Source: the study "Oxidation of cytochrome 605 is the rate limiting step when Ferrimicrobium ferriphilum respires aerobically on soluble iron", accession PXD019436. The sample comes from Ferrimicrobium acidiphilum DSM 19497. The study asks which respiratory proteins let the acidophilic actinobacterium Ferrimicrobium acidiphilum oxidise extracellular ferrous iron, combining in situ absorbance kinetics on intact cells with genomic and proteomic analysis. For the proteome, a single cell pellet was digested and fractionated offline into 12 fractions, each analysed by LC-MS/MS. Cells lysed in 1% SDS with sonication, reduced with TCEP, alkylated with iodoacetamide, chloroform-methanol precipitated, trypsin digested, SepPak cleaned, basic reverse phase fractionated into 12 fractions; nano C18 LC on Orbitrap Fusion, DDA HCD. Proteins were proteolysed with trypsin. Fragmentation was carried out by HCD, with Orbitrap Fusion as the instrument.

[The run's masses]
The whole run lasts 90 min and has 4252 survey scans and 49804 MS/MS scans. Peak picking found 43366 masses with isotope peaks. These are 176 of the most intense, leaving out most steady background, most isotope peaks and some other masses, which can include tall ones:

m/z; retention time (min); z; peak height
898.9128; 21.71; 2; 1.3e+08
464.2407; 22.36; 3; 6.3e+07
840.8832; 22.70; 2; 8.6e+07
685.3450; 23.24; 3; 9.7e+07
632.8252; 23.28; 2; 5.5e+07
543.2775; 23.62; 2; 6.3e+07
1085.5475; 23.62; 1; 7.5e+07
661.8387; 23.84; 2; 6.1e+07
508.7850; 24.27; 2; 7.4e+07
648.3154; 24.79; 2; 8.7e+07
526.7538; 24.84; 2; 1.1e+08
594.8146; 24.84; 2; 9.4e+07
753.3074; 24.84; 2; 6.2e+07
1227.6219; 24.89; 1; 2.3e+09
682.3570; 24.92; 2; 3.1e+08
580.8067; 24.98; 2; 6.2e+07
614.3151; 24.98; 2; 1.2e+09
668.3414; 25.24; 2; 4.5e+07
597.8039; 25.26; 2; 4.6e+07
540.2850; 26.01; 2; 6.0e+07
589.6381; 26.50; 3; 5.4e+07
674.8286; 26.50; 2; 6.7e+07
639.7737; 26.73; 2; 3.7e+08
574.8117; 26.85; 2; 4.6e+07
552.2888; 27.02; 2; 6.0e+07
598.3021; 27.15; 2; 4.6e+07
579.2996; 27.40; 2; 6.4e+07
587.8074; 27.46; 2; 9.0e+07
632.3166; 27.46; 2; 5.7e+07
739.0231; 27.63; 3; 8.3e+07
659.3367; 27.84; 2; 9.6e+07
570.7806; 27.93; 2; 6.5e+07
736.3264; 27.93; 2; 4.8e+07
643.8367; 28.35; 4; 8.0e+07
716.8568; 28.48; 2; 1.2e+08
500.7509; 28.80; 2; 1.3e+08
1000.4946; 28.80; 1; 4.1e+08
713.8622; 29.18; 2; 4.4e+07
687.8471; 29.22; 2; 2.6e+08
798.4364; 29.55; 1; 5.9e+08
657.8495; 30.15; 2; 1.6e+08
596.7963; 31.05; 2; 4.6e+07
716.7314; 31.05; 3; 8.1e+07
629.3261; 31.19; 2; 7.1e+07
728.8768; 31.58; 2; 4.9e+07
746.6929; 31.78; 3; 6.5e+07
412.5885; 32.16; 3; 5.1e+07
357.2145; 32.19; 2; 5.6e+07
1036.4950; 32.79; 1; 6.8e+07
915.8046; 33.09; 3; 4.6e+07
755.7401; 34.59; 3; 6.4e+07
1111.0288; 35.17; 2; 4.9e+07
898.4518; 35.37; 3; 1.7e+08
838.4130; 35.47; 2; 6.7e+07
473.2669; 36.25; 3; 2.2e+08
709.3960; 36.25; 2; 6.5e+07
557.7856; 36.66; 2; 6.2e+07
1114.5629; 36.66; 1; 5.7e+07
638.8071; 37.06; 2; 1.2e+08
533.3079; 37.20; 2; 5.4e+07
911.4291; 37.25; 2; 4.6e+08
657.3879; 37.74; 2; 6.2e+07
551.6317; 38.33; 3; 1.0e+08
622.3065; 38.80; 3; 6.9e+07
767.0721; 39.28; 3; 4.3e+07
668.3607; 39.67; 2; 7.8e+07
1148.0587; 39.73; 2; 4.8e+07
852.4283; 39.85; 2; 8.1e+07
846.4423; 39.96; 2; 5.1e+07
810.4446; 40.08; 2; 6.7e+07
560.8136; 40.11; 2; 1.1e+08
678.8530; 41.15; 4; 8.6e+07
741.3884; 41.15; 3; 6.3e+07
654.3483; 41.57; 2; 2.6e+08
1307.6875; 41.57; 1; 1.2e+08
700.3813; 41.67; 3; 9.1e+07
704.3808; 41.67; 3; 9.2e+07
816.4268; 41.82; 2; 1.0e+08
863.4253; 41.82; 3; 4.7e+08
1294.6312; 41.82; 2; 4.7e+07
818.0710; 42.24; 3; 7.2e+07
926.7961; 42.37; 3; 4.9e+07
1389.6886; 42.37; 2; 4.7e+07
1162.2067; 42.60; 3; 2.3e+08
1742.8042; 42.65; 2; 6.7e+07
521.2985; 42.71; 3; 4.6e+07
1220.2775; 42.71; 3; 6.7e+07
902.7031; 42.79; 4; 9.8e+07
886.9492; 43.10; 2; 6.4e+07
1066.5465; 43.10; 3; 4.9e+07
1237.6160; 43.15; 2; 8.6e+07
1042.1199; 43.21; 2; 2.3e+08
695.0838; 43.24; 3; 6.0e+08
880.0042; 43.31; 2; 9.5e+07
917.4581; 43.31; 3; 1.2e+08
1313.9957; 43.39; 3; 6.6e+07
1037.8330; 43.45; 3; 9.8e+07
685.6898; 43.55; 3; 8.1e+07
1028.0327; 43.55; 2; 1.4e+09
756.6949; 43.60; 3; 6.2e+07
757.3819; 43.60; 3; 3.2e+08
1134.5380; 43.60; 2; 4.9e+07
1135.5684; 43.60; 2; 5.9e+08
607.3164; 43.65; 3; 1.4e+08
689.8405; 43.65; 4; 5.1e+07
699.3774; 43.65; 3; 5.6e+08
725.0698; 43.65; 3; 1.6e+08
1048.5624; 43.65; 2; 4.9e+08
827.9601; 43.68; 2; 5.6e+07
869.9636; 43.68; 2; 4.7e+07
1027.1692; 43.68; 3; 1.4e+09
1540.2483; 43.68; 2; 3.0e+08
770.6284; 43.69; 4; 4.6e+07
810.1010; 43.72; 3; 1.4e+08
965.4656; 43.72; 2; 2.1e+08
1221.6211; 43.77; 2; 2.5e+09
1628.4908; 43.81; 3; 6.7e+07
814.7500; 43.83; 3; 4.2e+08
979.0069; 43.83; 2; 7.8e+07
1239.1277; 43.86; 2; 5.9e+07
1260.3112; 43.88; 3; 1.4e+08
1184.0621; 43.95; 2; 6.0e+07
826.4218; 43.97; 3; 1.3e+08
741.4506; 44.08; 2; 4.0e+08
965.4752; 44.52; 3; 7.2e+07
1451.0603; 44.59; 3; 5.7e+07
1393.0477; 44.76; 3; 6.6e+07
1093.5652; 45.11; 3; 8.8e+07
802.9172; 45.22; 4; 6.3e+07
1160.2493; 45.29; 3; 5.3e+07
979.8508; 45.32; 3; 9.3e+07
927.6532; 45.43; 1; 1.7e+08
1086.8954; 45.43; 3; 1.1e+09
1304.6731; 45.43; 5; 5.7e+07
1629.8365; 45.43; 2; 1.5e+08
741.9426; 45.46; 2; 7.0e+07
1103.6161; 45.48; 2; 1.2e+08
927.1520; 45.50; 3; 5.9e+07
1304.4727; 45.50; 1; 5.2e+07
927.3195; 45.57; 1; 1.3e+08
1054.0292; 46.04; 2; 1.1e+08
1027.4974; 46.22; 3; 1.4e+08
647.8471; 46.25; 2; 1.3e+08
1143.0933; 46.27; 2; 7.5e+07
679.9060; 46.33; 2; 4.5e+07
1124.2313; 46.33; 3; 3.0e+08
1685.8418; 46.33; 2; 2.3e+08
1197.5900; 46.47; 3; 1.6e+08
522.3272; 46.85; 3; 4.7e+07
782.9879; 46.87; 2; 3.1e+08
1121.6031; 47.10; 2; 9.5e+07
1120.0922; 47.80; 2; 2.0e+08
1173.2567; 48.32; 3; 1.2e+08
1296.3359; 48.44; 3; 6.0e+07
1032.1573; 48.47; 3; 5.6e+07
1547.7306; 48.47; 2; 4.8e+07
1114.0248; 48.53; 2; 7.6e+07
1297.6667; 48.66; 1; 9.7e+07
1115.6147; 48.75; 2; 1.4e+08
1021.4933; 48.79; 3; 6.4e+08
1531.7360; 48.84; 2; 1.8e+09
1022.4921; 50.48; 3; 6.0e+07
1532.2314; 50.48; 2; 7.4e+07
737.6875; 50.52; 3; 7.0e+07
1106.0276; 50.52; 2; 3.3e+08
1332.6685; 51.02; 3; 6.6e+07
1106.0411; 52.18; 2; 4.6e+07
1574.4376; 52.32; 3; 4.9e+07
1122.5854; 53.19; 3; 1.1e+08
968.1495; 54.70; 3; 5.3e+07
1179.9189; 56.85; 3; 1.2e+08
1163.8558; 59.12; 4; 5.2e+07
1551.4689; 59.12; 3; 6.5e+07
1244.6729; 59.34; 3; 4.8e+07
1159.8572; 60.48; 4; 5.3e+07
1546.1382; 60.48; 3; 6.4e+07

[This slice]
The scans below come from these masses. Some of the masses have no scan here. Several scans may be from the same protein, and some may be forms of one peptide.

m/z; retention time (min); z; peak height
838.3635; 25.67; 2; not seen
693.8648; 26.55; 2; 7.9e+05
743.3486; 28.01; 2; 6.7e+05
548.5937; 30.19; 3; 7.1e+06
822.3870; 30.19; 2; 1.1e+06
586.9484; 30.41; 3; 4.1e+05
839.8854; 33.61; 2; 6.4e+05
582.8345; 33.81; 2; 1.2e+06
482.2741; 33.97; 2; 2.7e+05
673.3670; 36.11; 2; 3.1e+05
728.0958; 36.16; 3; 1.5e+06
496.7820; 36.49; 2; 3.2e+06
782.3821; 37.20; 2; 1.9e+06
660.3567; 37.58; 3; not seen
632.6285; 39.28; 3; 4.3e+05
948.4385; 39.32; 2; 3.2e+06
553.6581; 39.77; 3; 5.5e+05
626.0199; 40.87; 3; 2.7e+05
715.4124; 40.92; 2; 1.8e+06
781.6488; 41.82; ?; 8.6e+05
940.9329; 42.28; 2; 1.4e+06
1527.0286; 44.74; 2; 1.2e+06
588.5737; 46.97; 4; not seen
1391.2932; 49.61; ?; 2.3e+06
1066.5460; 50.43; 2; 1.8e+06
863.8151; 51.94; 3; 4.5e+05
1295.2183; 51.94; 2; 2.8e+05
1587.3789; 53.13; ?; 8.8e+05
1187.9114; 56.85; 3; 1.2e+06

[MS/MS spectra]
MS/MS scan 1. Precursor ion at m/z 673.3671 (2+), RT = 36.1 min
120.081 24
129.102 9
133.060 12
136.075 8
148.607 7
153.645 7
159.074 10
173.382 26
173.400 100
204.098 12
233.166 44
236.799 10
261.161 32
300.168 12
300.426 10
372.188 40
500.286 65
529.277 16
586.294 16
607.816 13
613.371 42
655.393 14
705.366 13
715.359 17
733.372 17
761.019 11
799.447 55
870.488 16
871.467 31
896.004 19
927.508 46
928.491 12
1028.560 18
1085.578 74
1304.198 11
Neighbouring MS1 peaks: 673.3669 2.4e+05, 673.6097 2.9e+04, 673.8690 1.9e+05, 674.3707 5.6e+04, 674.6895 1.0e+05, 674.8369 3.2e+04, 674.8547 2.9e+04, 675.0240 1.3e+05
Rank 1: LFGTGAWIKPAAN, 99%
Protein: Uncharacterized protein (FEAC_15850, A0A0D8FU46)
Fragment annotation:
1085.578	y11
500.286	y5
799.447	y7
927.508	y9
233.166	a2
613.371	y6
372.188	y4
261.161	b2
120.081	Imm-F
1028.560	y10
733.372	b7
715.359	b7-H2O
870.488	y8
529.277	b6-H2O
607.816	y12-H2O 2+
133.060	y1
300.168	b3-H2O
204.098	y2

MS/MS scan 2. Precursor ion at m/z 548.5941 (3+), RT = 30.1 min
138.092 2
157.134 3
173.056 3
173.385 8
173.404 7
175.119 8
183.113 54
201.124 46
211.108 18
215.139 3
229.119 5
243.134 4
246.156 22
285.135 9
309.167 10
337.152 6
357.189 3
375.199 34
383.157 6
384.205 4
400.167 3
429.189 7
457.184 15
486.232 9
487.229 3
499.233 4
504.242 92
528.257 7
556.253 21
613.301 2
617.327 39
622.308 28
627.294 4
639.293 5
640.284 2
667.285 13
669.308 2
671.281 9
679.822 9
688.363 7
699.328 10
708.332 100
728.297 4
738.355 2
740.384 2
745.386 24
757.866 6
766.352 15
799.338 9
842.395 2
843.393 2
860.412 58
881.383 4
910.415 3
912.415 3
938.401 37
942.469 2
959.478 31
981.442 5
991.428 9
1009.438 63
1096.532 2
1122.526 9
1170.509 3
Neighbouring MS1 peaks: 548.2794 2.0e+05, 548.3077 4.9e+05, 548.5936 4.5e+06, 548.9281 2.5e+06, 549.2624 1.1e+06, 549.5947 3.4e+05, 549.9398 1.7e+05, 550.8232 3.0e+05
Rank 1: EVGDFHVN[+0.9840]GALEEAR, 99%
Protein: Cysteine synthase (cysK, A0A0D8FVF2)
Fragment annotation:
708.332	y13 2+
504.242	y4
1009.438	b10-H2O
860.412	y8
201.124	a2
617.327	y5
938.401	b9-H2O
375.199	y3
959.478	y9
622.308	y11 2+
745.386	y7
246.156	y2
211.108	b2-H2O
766.352	b7-H2O
457.184	int. GDFH
667.285	b6-H2O
699.328	y13-H2O 2+
309.167	y5 2+
285.135	int. FH
679.822	y12 2+
1122.526	b11-H2O
486.232	y4-H2O
175.119	y1
688.363	y6
383.157	b4-H2O
757.866	y14 2+
229.119	b2
499.233	int. DFHV
243.134	int. LE
384.205	int. FHV
881.383	b8-H2O
357.189	y3-H2O
173.056	int. GD
215.139	int. LE-CO
843.393	y8-NH3
613.301	y11-H2O 2+
1096.532	y10
842.395	y8-H2O

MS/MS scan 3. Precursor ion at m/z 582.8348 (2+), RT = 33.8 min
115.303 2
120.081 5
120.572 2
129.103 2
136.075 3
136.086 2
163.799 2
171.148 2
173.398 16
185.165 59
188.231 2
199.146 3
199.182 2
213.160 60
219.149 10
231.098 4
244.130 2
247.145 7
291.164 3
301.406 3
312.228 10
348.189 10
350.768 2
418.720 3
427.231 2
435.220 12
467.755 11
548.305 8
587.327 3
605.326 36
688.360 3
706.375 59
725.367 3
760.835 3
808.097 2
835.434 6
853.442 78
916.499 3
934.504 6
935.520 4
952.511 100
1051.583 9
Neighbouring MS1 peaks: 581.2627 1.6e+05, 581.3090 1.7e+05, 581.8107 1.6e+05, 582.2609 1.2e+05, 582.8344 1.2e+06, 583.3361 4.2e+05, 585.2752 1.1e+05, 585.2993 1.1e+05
Rank 1: LVVFTGLSGSGK, 99%
Protein: UvrABC system protein A (uvrA, A0A0D8FX64)
Fragment annotation:
952.511	y10
853.442	y9
213.160	b2
706.375	y8
185.165	a2
605.326	y7
435.220	y5
467.755	y10-H2O 2+
219.149	int. VF-CO
312.228	b3
348.189	y4
1051.583	y11
548.305	y6
247.145	int. VF
835.434	y9-H2O
934.504	y10-H2O
120.081	Imm-F
291.164	y3
688.360	y8-H2O
199.146	int. VV
171.148	int. VV-CO
129.103	y1-H2O

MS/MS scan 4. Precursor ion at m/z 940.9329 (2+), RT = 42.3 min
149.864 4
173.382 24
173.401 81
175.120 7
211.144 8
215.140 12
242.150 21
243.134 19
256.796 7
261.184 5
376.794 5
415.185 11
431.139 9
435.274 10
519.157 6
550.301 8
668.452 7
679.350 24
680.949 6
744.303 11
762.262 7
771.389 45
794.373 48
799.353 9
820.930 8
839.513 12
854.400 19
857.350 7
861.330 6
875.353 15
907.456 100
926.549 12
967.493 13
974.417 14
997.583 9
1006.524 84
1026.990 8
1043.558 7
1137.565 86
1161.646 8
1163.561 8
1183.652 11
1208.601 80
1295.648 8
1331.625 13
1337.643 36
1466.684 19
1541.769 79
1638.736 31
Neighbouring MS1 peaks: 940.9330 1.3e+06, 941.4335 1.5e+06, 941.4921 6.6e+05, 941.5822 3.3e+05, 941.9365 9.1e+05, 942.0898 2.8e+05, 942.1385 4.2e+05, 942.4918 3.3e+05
Rank 1: LQ[+0.9840]GDEEAMVLDEDFLR, 98%
Protein: Lysine--tRNA ligase (lysS, A0A0D8FV51)
Fragment annotation:
907.456	y7
1137.565	y9
1006.524	y8
1208.601	y10
794.373	y6
1337.643	y11
1638.736	y14
679.350	y5
1466.684	y12
243.134	b2
875.353	b8
974.417	b9
215.140	a2
744.303	b7
415.185	b4
435.274	y3
550.301	y4
175.120	y1

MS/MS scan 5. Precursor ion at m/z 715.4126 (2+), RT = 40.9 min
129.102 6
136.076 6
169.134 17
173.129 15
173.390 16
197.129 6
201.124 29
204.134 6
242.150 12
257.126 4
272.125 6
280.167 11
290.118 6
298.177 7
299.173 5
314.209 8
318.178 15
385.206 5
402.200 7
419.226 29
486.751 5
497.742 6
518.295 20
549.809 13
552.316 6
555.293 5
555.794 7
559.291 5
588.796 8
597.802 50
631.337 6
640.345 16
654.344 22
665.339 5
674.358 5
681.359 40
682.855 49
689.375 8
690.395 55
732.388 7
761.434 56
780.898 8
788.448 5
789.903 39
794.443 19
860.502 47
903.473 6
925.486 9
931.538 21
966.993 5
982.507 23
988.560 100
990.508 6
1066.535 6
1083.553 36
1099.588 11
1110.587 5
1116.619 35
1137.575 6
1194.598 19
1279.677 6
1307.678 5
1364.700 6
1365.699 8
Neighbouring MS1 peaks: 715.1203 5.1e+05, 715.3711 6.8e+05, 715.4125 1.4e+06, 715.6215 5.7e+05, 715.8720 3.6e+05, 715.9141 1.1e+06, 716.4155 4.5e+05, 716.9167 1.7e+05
Rank 1: SLLQGAVAPFSALR, 99%
Protein: UvrABC system protein A (uvrA, A0A0D8FX64)
Fragment annotation:
988.560	y10
761.434	y7
690.395	y6
860.502	y8
1116.619	y11
201.124	b2
931.538	y9
173.129	a2
549.809	y11-H2O 2+
242.150	int. AVA
1099.588	y11-NH3
314.209	b3
552.316	b6-H2O
299.173	int. LQG
257.126	int. QGA
Likely co-fragmented peptide: VTHTLHVDSFGLGVDPVTGMLYVTNGK, 4+, precursor 715.12. Ions: y2 204.134, y3 318.178, y4 419.226, y5 518.295, y6 681.359, b6 689.375, b7 788.448, y7 794.443, b8 903.473, y8 925.486, y9 982.507, b9 990.508, y10 1083.553, b10 1137.575, b11 1194.598, y12 1279.677, b12 1307.678, b13 1364.700

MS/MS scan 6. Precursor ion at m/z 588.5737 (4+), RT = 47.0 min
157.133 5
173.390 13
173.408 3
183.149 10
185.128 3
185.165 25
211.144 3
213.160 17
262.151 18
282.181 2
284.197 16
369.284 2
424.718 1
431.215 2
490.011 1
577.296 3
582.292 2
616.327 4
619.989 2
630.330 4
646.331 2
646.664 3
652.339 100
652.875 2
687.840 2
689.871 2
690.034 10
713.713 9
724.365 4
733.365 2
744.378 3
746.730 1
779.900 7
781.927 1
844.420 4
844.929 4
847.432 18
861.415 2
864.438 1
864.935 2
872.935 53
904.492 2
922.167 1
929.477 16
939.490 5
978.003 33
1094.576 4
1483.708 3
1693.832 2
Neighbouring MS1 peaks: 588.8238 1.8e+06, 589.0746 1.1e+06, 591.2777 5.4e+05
Rank 1: LVALPIGEALDRLEHFSLDSR, 99%
Protein: UvrABC system protein A (uvrA, A0A0D8FX64)
Fragment annotation:
652.339	y17 3+
872.935	y15 2+
978.003	y17 2+
185.165	a2
262.151	y2
213.160	b2
929.477	y16 2+
284.197	b3
183.149	int. LP-CO
690.034	y18 3+
713.713	y19 3+
779.900	y13 2+
157.133	int. AL-CO
844.929	y14 2+ iso1
630.330	y10 2+
724.365	y6
844.420	y14 2+
577.296	y5
211.144	int. LP
744.378	y12 2+
185.128	int. AL
431.215	y7 2+
687.840	y11 2+
282.181	int. ALP
582.292	y15 3+
861.415	y7
619.989	y16 3+
746.730	y20 3+

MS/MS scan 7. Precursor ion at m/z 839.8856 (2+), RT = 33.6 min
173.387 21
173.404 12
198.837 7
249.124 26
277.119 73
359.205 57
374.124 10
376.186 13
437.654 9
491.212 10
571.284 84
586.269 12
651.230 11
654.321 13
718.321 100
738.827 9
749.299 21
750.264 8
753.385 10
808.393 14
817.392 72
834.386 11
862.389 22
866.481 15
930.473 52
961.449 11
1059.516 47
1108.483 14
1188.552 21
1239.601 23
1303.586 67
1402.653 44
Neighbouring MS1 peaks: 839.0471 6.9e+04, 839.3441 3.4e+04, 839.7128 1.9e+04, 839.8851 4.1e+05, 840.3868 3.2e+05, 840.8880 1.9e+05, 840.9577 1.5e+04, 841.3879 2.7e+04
Rank 1: FEVDEELVM[+15.9949]PDPSR, 99%
Protein: UvrABC system protein A (uvrA, A0A0D8FX64)
Fragment annotation:
718.321	y6
571.284	y5
277.119	b2
817.392	y7
1303.586	y11
359.205	y3
930.473	y8
1059.516	y9
1402.653	y12
249.124	a2
862.389	b7
749.299	b6
1188.552	y10
1108.483	b9
376.186	b3
654.321	y6-CH4SO
586.269	y10-NH3 2+
834.386	a7
961.449	b8
491.212	b4
753.385	y7-CH4SO

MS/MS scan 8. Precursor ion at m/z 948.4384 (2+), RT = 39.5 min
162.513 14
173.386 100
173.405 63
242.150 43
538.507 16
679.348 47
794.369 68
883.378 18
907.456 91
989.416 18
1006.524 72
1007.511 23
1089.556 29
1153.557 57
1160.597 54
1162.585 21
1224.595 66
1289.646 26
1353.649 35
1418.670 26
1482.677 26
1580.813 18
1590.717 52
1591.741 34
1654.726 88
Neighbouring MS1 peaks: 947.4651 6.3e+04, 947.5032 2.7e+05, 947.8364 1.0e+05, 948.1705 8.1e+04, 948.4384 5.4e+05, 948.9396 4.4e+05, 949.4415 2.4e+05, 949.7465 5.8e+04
Compared with scan 4, this peptide measures about 15.01 Da heavier. The peaks in common include scan 4's y5, y6, y7 and y8. Shifted by that mass: that scan's b9 to 989.416.
Rank 1: LQGDEEAM[+15.9949]VLDEDFLR, 99%
Protein: Lysine--tRNA ligase (lysS, A0A0D8FV51)
Fragment annotation:
907.456	y7
1654.726	y14
1006.524	y8
794.369	y6
1224.595	y10
1153.557	y9
1160.597	y10-CH4SO
679.348	y5
242.150	b2
1353.649	y11
1089.556	y9-CH4SO
1289.646	y11-CH4SO
1482.677	y12
989.416	b9
883.378	y15-NH3 2+

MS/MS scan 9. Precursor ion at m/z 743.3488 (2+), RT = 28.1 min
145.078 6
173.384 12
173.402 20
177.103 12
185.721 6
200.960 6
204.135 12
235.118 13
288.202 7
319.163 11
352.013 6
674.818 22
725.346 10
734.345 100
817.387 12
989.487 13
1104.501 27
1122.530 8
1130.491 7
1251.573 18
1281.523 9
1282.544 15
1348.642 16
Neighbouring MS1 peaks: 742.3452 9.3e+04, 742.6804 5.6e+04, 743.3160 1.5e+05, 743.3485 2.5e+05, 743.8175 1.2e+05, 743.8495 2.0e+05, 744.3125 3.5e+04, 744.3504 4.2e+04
Rank 1: not identified

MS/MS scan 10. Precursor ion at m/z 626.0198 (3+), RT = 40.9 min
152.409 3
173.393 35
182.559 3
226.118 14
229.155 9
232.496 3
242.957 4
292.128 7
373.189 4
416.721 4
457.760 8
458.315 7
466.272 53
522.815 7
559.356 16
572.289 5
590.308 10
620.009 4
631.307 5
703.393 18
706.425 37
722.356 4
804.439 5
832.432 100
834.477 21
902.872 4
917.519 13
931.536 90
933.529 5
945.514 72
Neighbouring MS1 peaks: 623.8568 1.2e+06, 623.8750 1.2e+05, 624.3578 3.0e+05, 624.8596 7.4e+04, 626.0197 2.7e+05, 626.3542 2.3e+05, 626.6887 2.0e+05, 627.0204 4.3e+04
Rank 1: RFQASIELPQFTALVR, 99%
Protein: Uncharacterized protein (FEAC_14270, A0A0D8FU33)
Fragment annotation:
832.432	b7
931.536	y8
945.514	b8
466.272	y8 2+
706.425	y6
834.477	y7
703.393	b6
559.356	y5
226.118	int. PQ
917.519	a8
590.308	b5
457.760	y8-NH3 2+
522.815	y9 2+
458.315	y4
572.289	b5-H2O
804.439	a7
620.009	p-H2O 3+
373.189	int. PQF
416.721	b7 2+

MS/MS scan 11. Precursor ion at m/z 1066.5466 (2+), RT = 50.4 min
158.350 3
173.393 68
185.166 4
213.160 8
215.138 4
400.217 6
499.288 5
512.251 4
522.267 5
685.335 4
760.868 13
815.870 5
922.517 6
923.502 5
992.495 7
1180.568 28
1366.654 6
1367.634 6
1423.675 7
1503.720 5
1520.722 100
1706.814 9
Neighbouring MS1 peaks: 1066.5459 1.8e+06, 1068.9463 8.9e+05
Rank 1: LVLTGQPGWGMDELLAEFR, 90%
Protein: GDP-mannose-dependent alpha-(1-2)-phosphatidylinositol mannosyltransferase (pimA1, A0A0D8FYY7)
Fragment annotation:
1520.722	y13
1180.568	y10
760.868	y13 2+
213.160	b2
1423.675	y12
992.495	y8
1366.654	y11
1367.634	b13-NH3
400.217	int. LTGQ
522.267	y4
215.138	int. LT
185.166	a2

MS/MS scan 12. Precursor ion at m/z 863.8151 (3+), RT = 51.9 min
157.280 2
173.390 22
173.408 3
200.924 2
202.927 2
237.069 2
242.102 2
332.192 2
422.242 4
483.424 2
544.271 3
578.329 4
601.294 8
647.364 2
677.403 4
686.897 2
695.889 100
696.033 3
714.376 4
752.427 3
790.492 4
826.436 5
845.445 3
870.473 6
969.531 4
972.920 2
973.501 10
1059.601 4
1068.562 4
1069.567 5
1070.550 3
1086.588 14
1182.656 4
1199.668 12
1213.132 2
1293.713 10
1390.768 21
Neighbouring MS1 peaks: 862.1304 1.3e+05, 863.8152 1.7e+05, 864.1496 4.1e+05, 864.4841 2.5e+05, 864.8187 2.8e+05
Rank 1: QLIENLDFLLPPGGIVGVIGPN[+0.9840]GAGK, 85%
Protein: Energy-dependent translational throttle protein EttA (ettA, A0A0D8FU70)
Fragment annotation:
695.889	y16 2+
1390.768	y16
1086.588	b9
1199.668	b10
973.501	b8
1293.713	y15
601.294	y7
870.473	y10
1069.567	b9-NH3
826.436	b7
422.242	int. PPGGI
1182.656	b10-NH3
969.531	y11
714.376	y8
1068.562	b9-H2O
752.427	y17 2+
544.271	y6
332.192	y4
647.364	y15 2+

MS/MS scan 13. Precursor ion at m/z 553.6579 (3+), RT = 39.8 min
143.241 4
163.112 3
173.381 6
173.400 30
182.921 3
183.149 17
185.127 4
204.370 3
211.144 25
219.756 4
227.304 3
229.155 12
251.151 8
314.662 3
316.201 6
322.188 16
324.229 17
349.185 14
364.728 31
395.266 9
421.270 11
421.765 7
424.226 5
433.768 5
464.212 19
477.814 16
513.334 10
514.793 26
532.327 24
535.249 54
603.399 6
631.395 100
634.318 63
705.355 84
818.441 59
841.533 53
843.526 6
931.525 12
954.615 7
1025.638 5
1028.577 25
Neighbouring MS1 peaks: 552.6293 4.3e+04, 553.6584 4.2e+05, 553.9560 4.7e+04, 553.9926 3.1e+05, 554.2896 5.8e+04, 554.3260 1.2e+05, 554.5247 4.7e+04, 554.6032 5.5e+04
Rank 1: HLAPLVPLIAVAN[+0.9840]SSR, 99%
Protein: pH-gated potassium channel KcsA (kcsA, A0A0D8FR60)
Fragment annotation:
631.395	b6
705.355	y7
634.318	y6
818.441	y8
535.249	y5
841.533	b8
364.728	b7 2+
514.793	y10 2+
1028.577	y10
211.144	int. PL
532.327	b5
464.212	y4
183.149	int. PL-CO
324.229	int. PLI
477.814	b9 2+
322.188	b3
349.185	y3
931.525	y9
421.270	b8 2+
513.334	b10 2+
395.266	int. LAPL
251.151	b2
954.615	b9
603.399	a6
316.201	b6 2+
185.127	int. LA

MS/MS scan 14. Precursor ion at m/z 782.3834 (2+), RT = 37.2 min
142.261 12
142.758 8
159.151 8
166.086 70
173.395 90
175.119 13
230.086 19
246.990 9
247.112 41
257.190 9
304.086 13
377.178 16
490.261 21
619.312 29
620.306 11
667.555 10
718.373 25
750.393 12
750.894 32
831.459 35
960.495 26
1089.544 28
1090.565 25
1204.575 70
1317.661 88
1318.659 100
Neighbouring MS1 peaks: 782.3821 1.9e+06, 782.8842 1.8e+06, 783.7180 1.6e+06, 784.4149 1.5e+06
Rank 1: VM[+15.9949]IDEELVELSDR, 99%
Protein: UvrABC system protein A (uvrA, A0A0D8FX64)
Fragment annotation:
1318.659	y11 iso1
1317.661	y11
1204.575	y10
247.112	b2
831.459	y7
619.312	y5
1089.544	y9
960.495	y8
718.373	y6
490.261	y4
377.178	y3
175.119	y1

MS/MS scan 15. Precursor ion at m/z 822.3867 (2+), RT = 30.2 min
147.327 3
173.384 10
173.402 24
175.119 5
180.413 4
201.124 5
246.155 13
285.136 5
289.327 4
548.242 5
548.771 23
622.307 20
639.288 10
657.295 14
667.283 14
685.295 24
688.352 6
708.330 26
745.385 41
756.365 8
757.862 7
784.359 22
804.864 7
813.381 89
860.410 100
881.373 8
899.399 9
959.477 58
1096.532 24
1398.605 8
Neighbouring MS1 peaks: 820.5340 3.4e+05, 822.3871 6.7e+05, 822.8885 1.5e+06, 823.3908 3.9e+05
The same neutral mass as scan 2, at another charge and at about the same time. Shared peaks include that scan's y6, y7, y8, y9, y10, y11 2+, y13 2+ and y14 2+.
Rank 1: EVGDFHVN[+0.9840]GALEEAR, 99%
Protein: Cysteine synthase (cysK, A0A0D8FVF2)
Fragment annotation:
860.410	y8
813.381	p-H2O 2+
959.477	y9
745.385	y7
708.330	y13 2+
1096.532	y10
685.295	b6
548.771	y10 2+
784.359	b7
622.307	y11 2+
667.283	b6-H2O
657.295	a6
246.155	y2
899.399	b8
881.373	b8-H2O
756.365	a7
1398.605	b13
757.862	y14 2+
688.352	y6
548.242	b5
285.136	int. FH
201.124	a2
175.119	y1

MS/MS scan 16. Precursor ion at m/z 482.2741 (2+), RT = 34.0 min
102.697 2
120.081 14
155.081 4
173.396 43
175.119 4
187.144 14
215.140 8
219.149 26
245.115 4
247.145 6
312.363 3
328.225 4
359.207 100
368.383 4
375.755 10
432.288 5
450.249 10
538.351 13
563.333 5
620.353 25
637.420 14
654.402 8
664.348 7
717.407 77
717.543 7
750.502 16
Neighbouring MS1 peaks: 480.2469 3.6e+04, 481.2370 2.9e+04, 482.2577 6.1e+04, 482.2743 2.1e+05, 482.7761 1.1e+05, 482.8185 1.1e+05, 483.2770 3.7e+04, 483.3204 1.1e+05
Rank 1: FVPGIFQR, 99%
Protein: Cysteine synthase (cysK, A0A0D8FVF2)
Fragment annotation:
359.207	y6 2+
717.407	y6
219.149	a2
620.353	y5
120.081	Imm-F
450.249	y3
247.145	b2
563.333	y4
155.081	int. PG
175.119	y1

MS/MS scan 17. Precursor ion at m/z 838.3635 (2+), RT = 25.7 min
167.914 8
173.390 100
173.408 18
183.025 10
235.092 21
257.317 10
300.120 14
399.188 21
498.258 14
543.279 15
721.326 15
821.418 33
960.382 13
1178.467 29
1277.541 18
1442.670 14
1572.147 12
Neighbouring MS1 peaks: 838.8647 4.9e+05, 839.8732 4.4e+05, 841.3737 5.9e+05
Rank 1: SPDVVAFHGGGSGGSESE, 90%
Protein: Uncharacterized protein (FEAC_14270, A0A0D8FU33)
Fragment annotation:
1178.467	y13
235.092	y2
399.188	b4
1277.541	y14
721.326	b16 2+
300.120	b3
498.258	b5
960.382	y11

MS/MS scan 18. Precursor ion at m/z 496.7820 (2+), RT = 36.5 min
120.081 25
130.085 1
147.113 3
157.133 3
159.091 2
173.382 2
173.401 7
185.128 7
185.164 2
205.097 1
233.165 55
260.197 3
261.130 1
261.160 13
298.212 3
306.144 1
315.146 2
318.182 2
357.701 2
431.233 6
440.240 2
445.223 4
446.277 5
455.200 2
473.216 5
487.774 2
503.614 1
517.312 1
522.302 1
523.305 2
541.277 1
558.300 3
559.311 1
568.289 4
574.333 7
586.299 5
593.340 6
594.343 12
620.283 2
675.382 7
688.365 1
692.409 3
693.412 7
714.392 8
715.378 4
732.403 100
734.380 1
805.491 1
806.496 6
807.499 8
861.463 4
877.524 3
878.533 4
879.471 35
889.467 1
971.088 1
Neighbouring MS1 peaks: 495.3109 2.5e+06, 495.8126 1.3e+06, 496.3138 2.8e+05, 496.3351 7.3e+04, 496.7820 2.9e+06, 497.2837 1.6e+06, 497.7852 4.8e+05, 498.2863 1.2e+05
Compared with scan 1, the neutral mass is about 353.17 Da lighter. Shared peaks include that scan's b2. Moved by the same mass: that scan's y5 to 147.113 (y1 here), y6 to 260.197 (y2 here), y7 to 446.277 (y3 here), y8 to 517.312 (y4 here), y9 to 574.333 (y5 here).
Rank 1: LFGTGAWIK, 99%
Protein: Uncharacterized protein (FEAC_15850, A0A0D8FU46)
Fragment annotation:
732.403	y7
233.165	a2
879.471	y8
120.081	Imm-F
261.160	b2
714.392	y7-H2O
675.382	y6
574.333	y5
431.233	y8-H2O 2+
446.277	y3
861.463	y8-H2O
715.378	y7-NH3
147.113	y1
260.197	y2
440.240	y8 2+
315.146	int. GAW
159.091	Imm-W
318.182	b3
357.701	y7-H2O 2+
487.774	p-H2O 2+
517.312	y4
205.097	int. FG
306.144	int. FGT
130.085	y1-NH3

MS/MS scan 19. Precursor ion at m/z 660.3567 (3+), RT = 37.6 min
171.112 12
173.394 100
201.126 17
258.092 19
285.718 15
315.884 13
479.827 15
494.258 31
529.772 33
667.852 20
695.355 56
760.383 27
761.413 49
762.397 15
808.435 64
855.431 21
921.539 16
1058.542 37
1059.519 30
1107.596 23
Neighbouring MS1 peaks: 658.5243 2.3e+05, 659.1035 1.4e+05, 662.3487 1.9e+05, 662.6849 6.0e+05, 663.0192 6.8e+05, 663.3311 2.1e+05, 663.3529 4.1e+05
Rank 1: IHHASDVLGGAIIGLC[+57.0215]FAK, 90%
Protein: Putative undecaprenyl-diphosphatase YbjG (ybjG1, A0A0D8FXY5)
Fragment annotation:
808.435	y7
695.355	y6
1058.542	b11
529.772	b11 2+
494.258	b10 2+
760.383	b7
855.431	b8-H2O
201.126	y2-NH3
921.539	y8
171.112	int. LG

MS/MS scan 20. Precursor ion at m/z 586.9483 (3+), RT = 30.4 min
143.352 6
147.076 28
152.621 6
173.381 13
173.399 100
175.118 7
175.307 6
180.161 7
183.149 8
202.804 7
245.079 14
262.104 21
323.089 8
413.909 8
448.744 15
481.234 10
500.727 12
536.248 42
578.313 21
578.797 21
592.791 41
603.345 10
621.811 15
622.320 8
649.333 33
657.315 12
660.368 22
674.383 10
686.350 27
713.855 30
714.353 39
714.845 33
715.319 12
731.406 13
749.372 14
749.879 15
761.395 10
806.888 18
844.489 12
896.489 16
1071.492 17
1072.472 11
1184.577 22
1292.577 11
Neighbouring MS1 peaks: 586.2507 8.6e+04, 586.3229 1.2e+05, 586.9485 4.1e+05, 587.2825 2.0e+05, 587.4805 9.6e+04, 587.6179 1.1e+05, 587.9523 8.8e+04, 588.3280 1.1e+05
Rank 1: IAHDTDRDFILEADQ, 90%
Protein: ATP-dependent Clp protease proteolytic subunit (clpP, A0A0D8FXX7)
Fragment annotation:
536.248	b9 2+
592.791	b10 2+
714.353	b12 2+ iso1
649.333	b11 2+
713.855	b12 2+
147.076	y1
1184.577	b10
262.104	y2
806.888	b14 2+
1071.492	b9
749.879	b13 2+ iso1
245.079	y2-NH3
749.372	b13 2+

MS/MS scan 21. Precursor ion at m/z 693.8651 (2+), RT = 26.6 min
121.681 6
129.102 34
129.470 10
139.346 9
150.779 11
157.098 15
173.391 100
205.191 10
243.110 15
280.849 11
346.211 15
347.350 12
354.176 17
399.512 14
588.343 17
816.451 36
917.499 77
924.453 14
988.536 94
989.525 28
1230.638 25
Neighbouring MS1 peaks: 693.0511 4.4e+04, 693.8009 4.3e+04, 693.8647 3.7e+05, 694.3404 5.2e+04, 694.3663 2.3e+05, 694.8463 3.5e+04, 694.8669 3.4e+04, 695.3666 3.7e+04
Rank 1: GVGGQATDIELQAK, 90%
Protein: ATP-dependent Clp protease proteolytic subunit (clpP, A0A0D8FXX7)
Fragment annotation:
988.536	y9
917.499	y8
816.451	y7
129.102	a2
1230.638	y12
588.343	y5
243.110	int. GGQ
346.211	y3
157.098	b2

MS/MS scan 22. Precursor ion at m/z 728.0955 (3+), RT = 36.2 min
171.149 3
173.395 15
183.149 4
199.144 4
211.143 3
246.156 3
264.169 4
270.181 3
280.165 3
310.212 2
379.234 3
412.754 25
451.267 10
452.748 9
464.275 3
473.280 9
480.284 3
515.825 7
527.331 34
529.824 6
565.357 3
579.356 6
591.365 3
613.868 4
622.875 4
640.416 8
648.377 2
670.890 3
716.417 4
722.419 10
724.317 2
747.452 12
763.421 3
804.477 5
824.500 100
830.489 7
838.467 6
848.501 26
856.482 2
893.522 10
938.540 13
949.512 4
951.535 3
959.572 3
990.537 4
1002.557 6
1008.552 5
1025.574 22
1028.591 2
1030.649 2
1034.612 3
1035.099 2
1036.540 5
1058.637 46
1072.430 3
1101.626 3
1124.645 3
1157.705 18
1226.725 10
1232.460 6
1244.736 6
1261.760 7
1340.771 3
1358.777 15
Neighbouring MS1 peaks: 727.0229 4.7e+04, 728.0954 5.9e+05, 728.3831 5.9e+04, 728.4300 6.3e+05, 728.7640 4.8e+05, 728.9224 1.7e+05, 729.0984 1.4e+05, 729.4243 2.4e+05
Rank 1: VVAIAHGVTPLVSNPSLPAIAR, 99%
Protein: GDP-mannose-dependent alpha-(1-2)-phosphatidylinositol mannosyltransferase (pimA1, A0A0D8FYY7)
Fragment annotation:
824.500	y8
1058.637	b11
527.331	y5
848.501	b9
412.754	y8 2+
1025.574	y10
1157.705	b12
1358.777	b14
938.540	y9
747.452	b8
1226.725	b13-H2O
722.419	p-NH3 3+
473.280	b10 2+
640.416	y6
830.489	b9-H2O
579.356	b12 2+
1244.736	b13
529.824	b11 2+
1008.552	y10-NH3
622.875	b13 2+
199.144	b2
183.149	int. PL-CO
613.868	b13-H2O 2+
264.169	y5 2+
171.149	a2
1340.771	b14-H2O
270.181	b3
670.890	b14-H2O 2+
464.275	b10-H2O 2+
1124.645	y11
211.143	int. PL
591.365	b6
246.156	y2
763.421	b16-NH3 2+
310.212	int. PLV
648.377	b7
856.482	y17-NH3 2+
1030.649	a11

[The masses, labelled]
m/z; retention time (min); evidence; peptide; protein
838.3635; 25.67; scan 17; SPDVVAFHGGGSGGSESE; Uncharacterized protein (A0A0D8FU33)
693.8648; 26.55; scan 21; GVGGQATDIELQAK; clpP
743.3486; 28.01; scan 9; unassigned; -
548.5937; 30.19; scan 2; EVGDFHVN[+0.9840]GALEEAR; cysK
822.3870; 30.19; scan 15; EVGDFHVN[+0.9840]GALEEAR; cysK
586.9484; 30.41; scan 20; IAHDTDRDFILEADQ; clpP
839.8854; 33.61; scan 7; FEVDEELVM[+15.9949]PDPSR; uvrA
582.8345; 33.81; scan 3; LVVFTGLSGSGK; uvrA
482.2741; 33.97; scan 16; FVPGIFQR; cysK
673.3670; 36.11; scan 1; LFGTGAWIKPAAN; Uncharacterized protein (A0A0D8FU46)
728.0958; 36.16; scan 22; VVAIAHGVTPLVSNPSLPAIAR; pimA1
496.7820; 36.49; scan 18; LFGTGAWIK; Uncharacterized protein (A0A0D8FU46)
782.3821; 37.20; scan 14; VM[+15.9949]IDEELVELSDR; uvrA
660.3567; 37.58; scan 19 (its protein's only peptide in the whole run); IHHASDVLGGAIIGLC[+57.0215]FAK; ybjG1 (rests on one peptide)
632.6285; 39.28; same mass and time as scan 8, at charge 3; LQGDEEAM[+15.9949]VLDEDFLR; lysS
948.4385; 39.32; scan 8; LQGDEEAM[+15.9949]VLDEDFLR; lysS
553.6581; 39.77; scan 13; HLAPLVPLIAVAN[+0.9840]SSR; kcsA
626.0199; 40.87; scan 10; RFQASIELPQFTALVR; Uncharacterized protein (A0A0D8FU33)
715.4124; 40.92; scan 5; SLLQGAVAPFSALR; uvrA
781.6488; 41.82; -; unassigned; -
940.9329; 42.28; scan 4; LQ[+0.9840]GDEEAMVLDEDFLR; lysS
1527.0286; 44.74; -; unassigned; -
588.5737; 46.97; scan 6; LVALPIGEALDRLEHFSLDSR; uvrA
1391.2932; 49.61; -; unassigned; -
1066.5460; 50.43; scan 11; LVLTGQPGWGMDELLAEFR; pimA1
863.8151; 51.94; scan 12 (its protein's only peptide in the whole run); QLIENLDFLLPPGGIVGVIGPN[+0.9840]GAGK; ettA (rests on one peptide)
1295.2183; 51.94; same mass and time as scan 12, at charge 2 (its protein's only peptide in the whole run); QLIENLDFLLPPGGIVGVIGPN[+0.9840]GAGK; ettA (rests on one peptide)
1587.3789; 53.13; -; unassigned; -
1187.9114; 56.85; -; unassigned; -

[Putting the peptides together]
- Scans 1 and 18: 2 peptides of Uncharacterized protein (FEAC_15850, A0A0D8FU46). These scans cover residues 89-101 of its 203 residues.
- Scans 2, 15 and 16: 2 peptides of Cysteine synthase (cysK, A0A0D8FVF2). These scans cover residues 110-124 and 222-229 of its 306 residues.
- Scans 3, 5, 6, 7 and 14: 5 peptides of UvrABC system protein A (uvrA, A0A0D8FX64). These scans cover residues 27-38, 178-190, 292-319 and 436-456 of its 946 residues.
- Scans 10 and 17: 2 peptides of Uncharacterized protein (FEAC_14270, A0A0D8FU33). These scans cover residues 157-190 of its 290 residues.
- Scans 11 and 22: 2 peptides of GDP-mannose-dependent alpha-(1-2)-phosphatidylinositol mannosyltransferase (pimA1, A0A0D8FYY7). These scans cover residues 140-161 and 200-218 of its 344 residues.
- Scans 20 and 21: 2 peptides of ATP-dependent Clp protease proteolytic subunit (clpP, A0A0D8FXX7). These scans cover residues 132-145 and 169-183 of its 202 residues.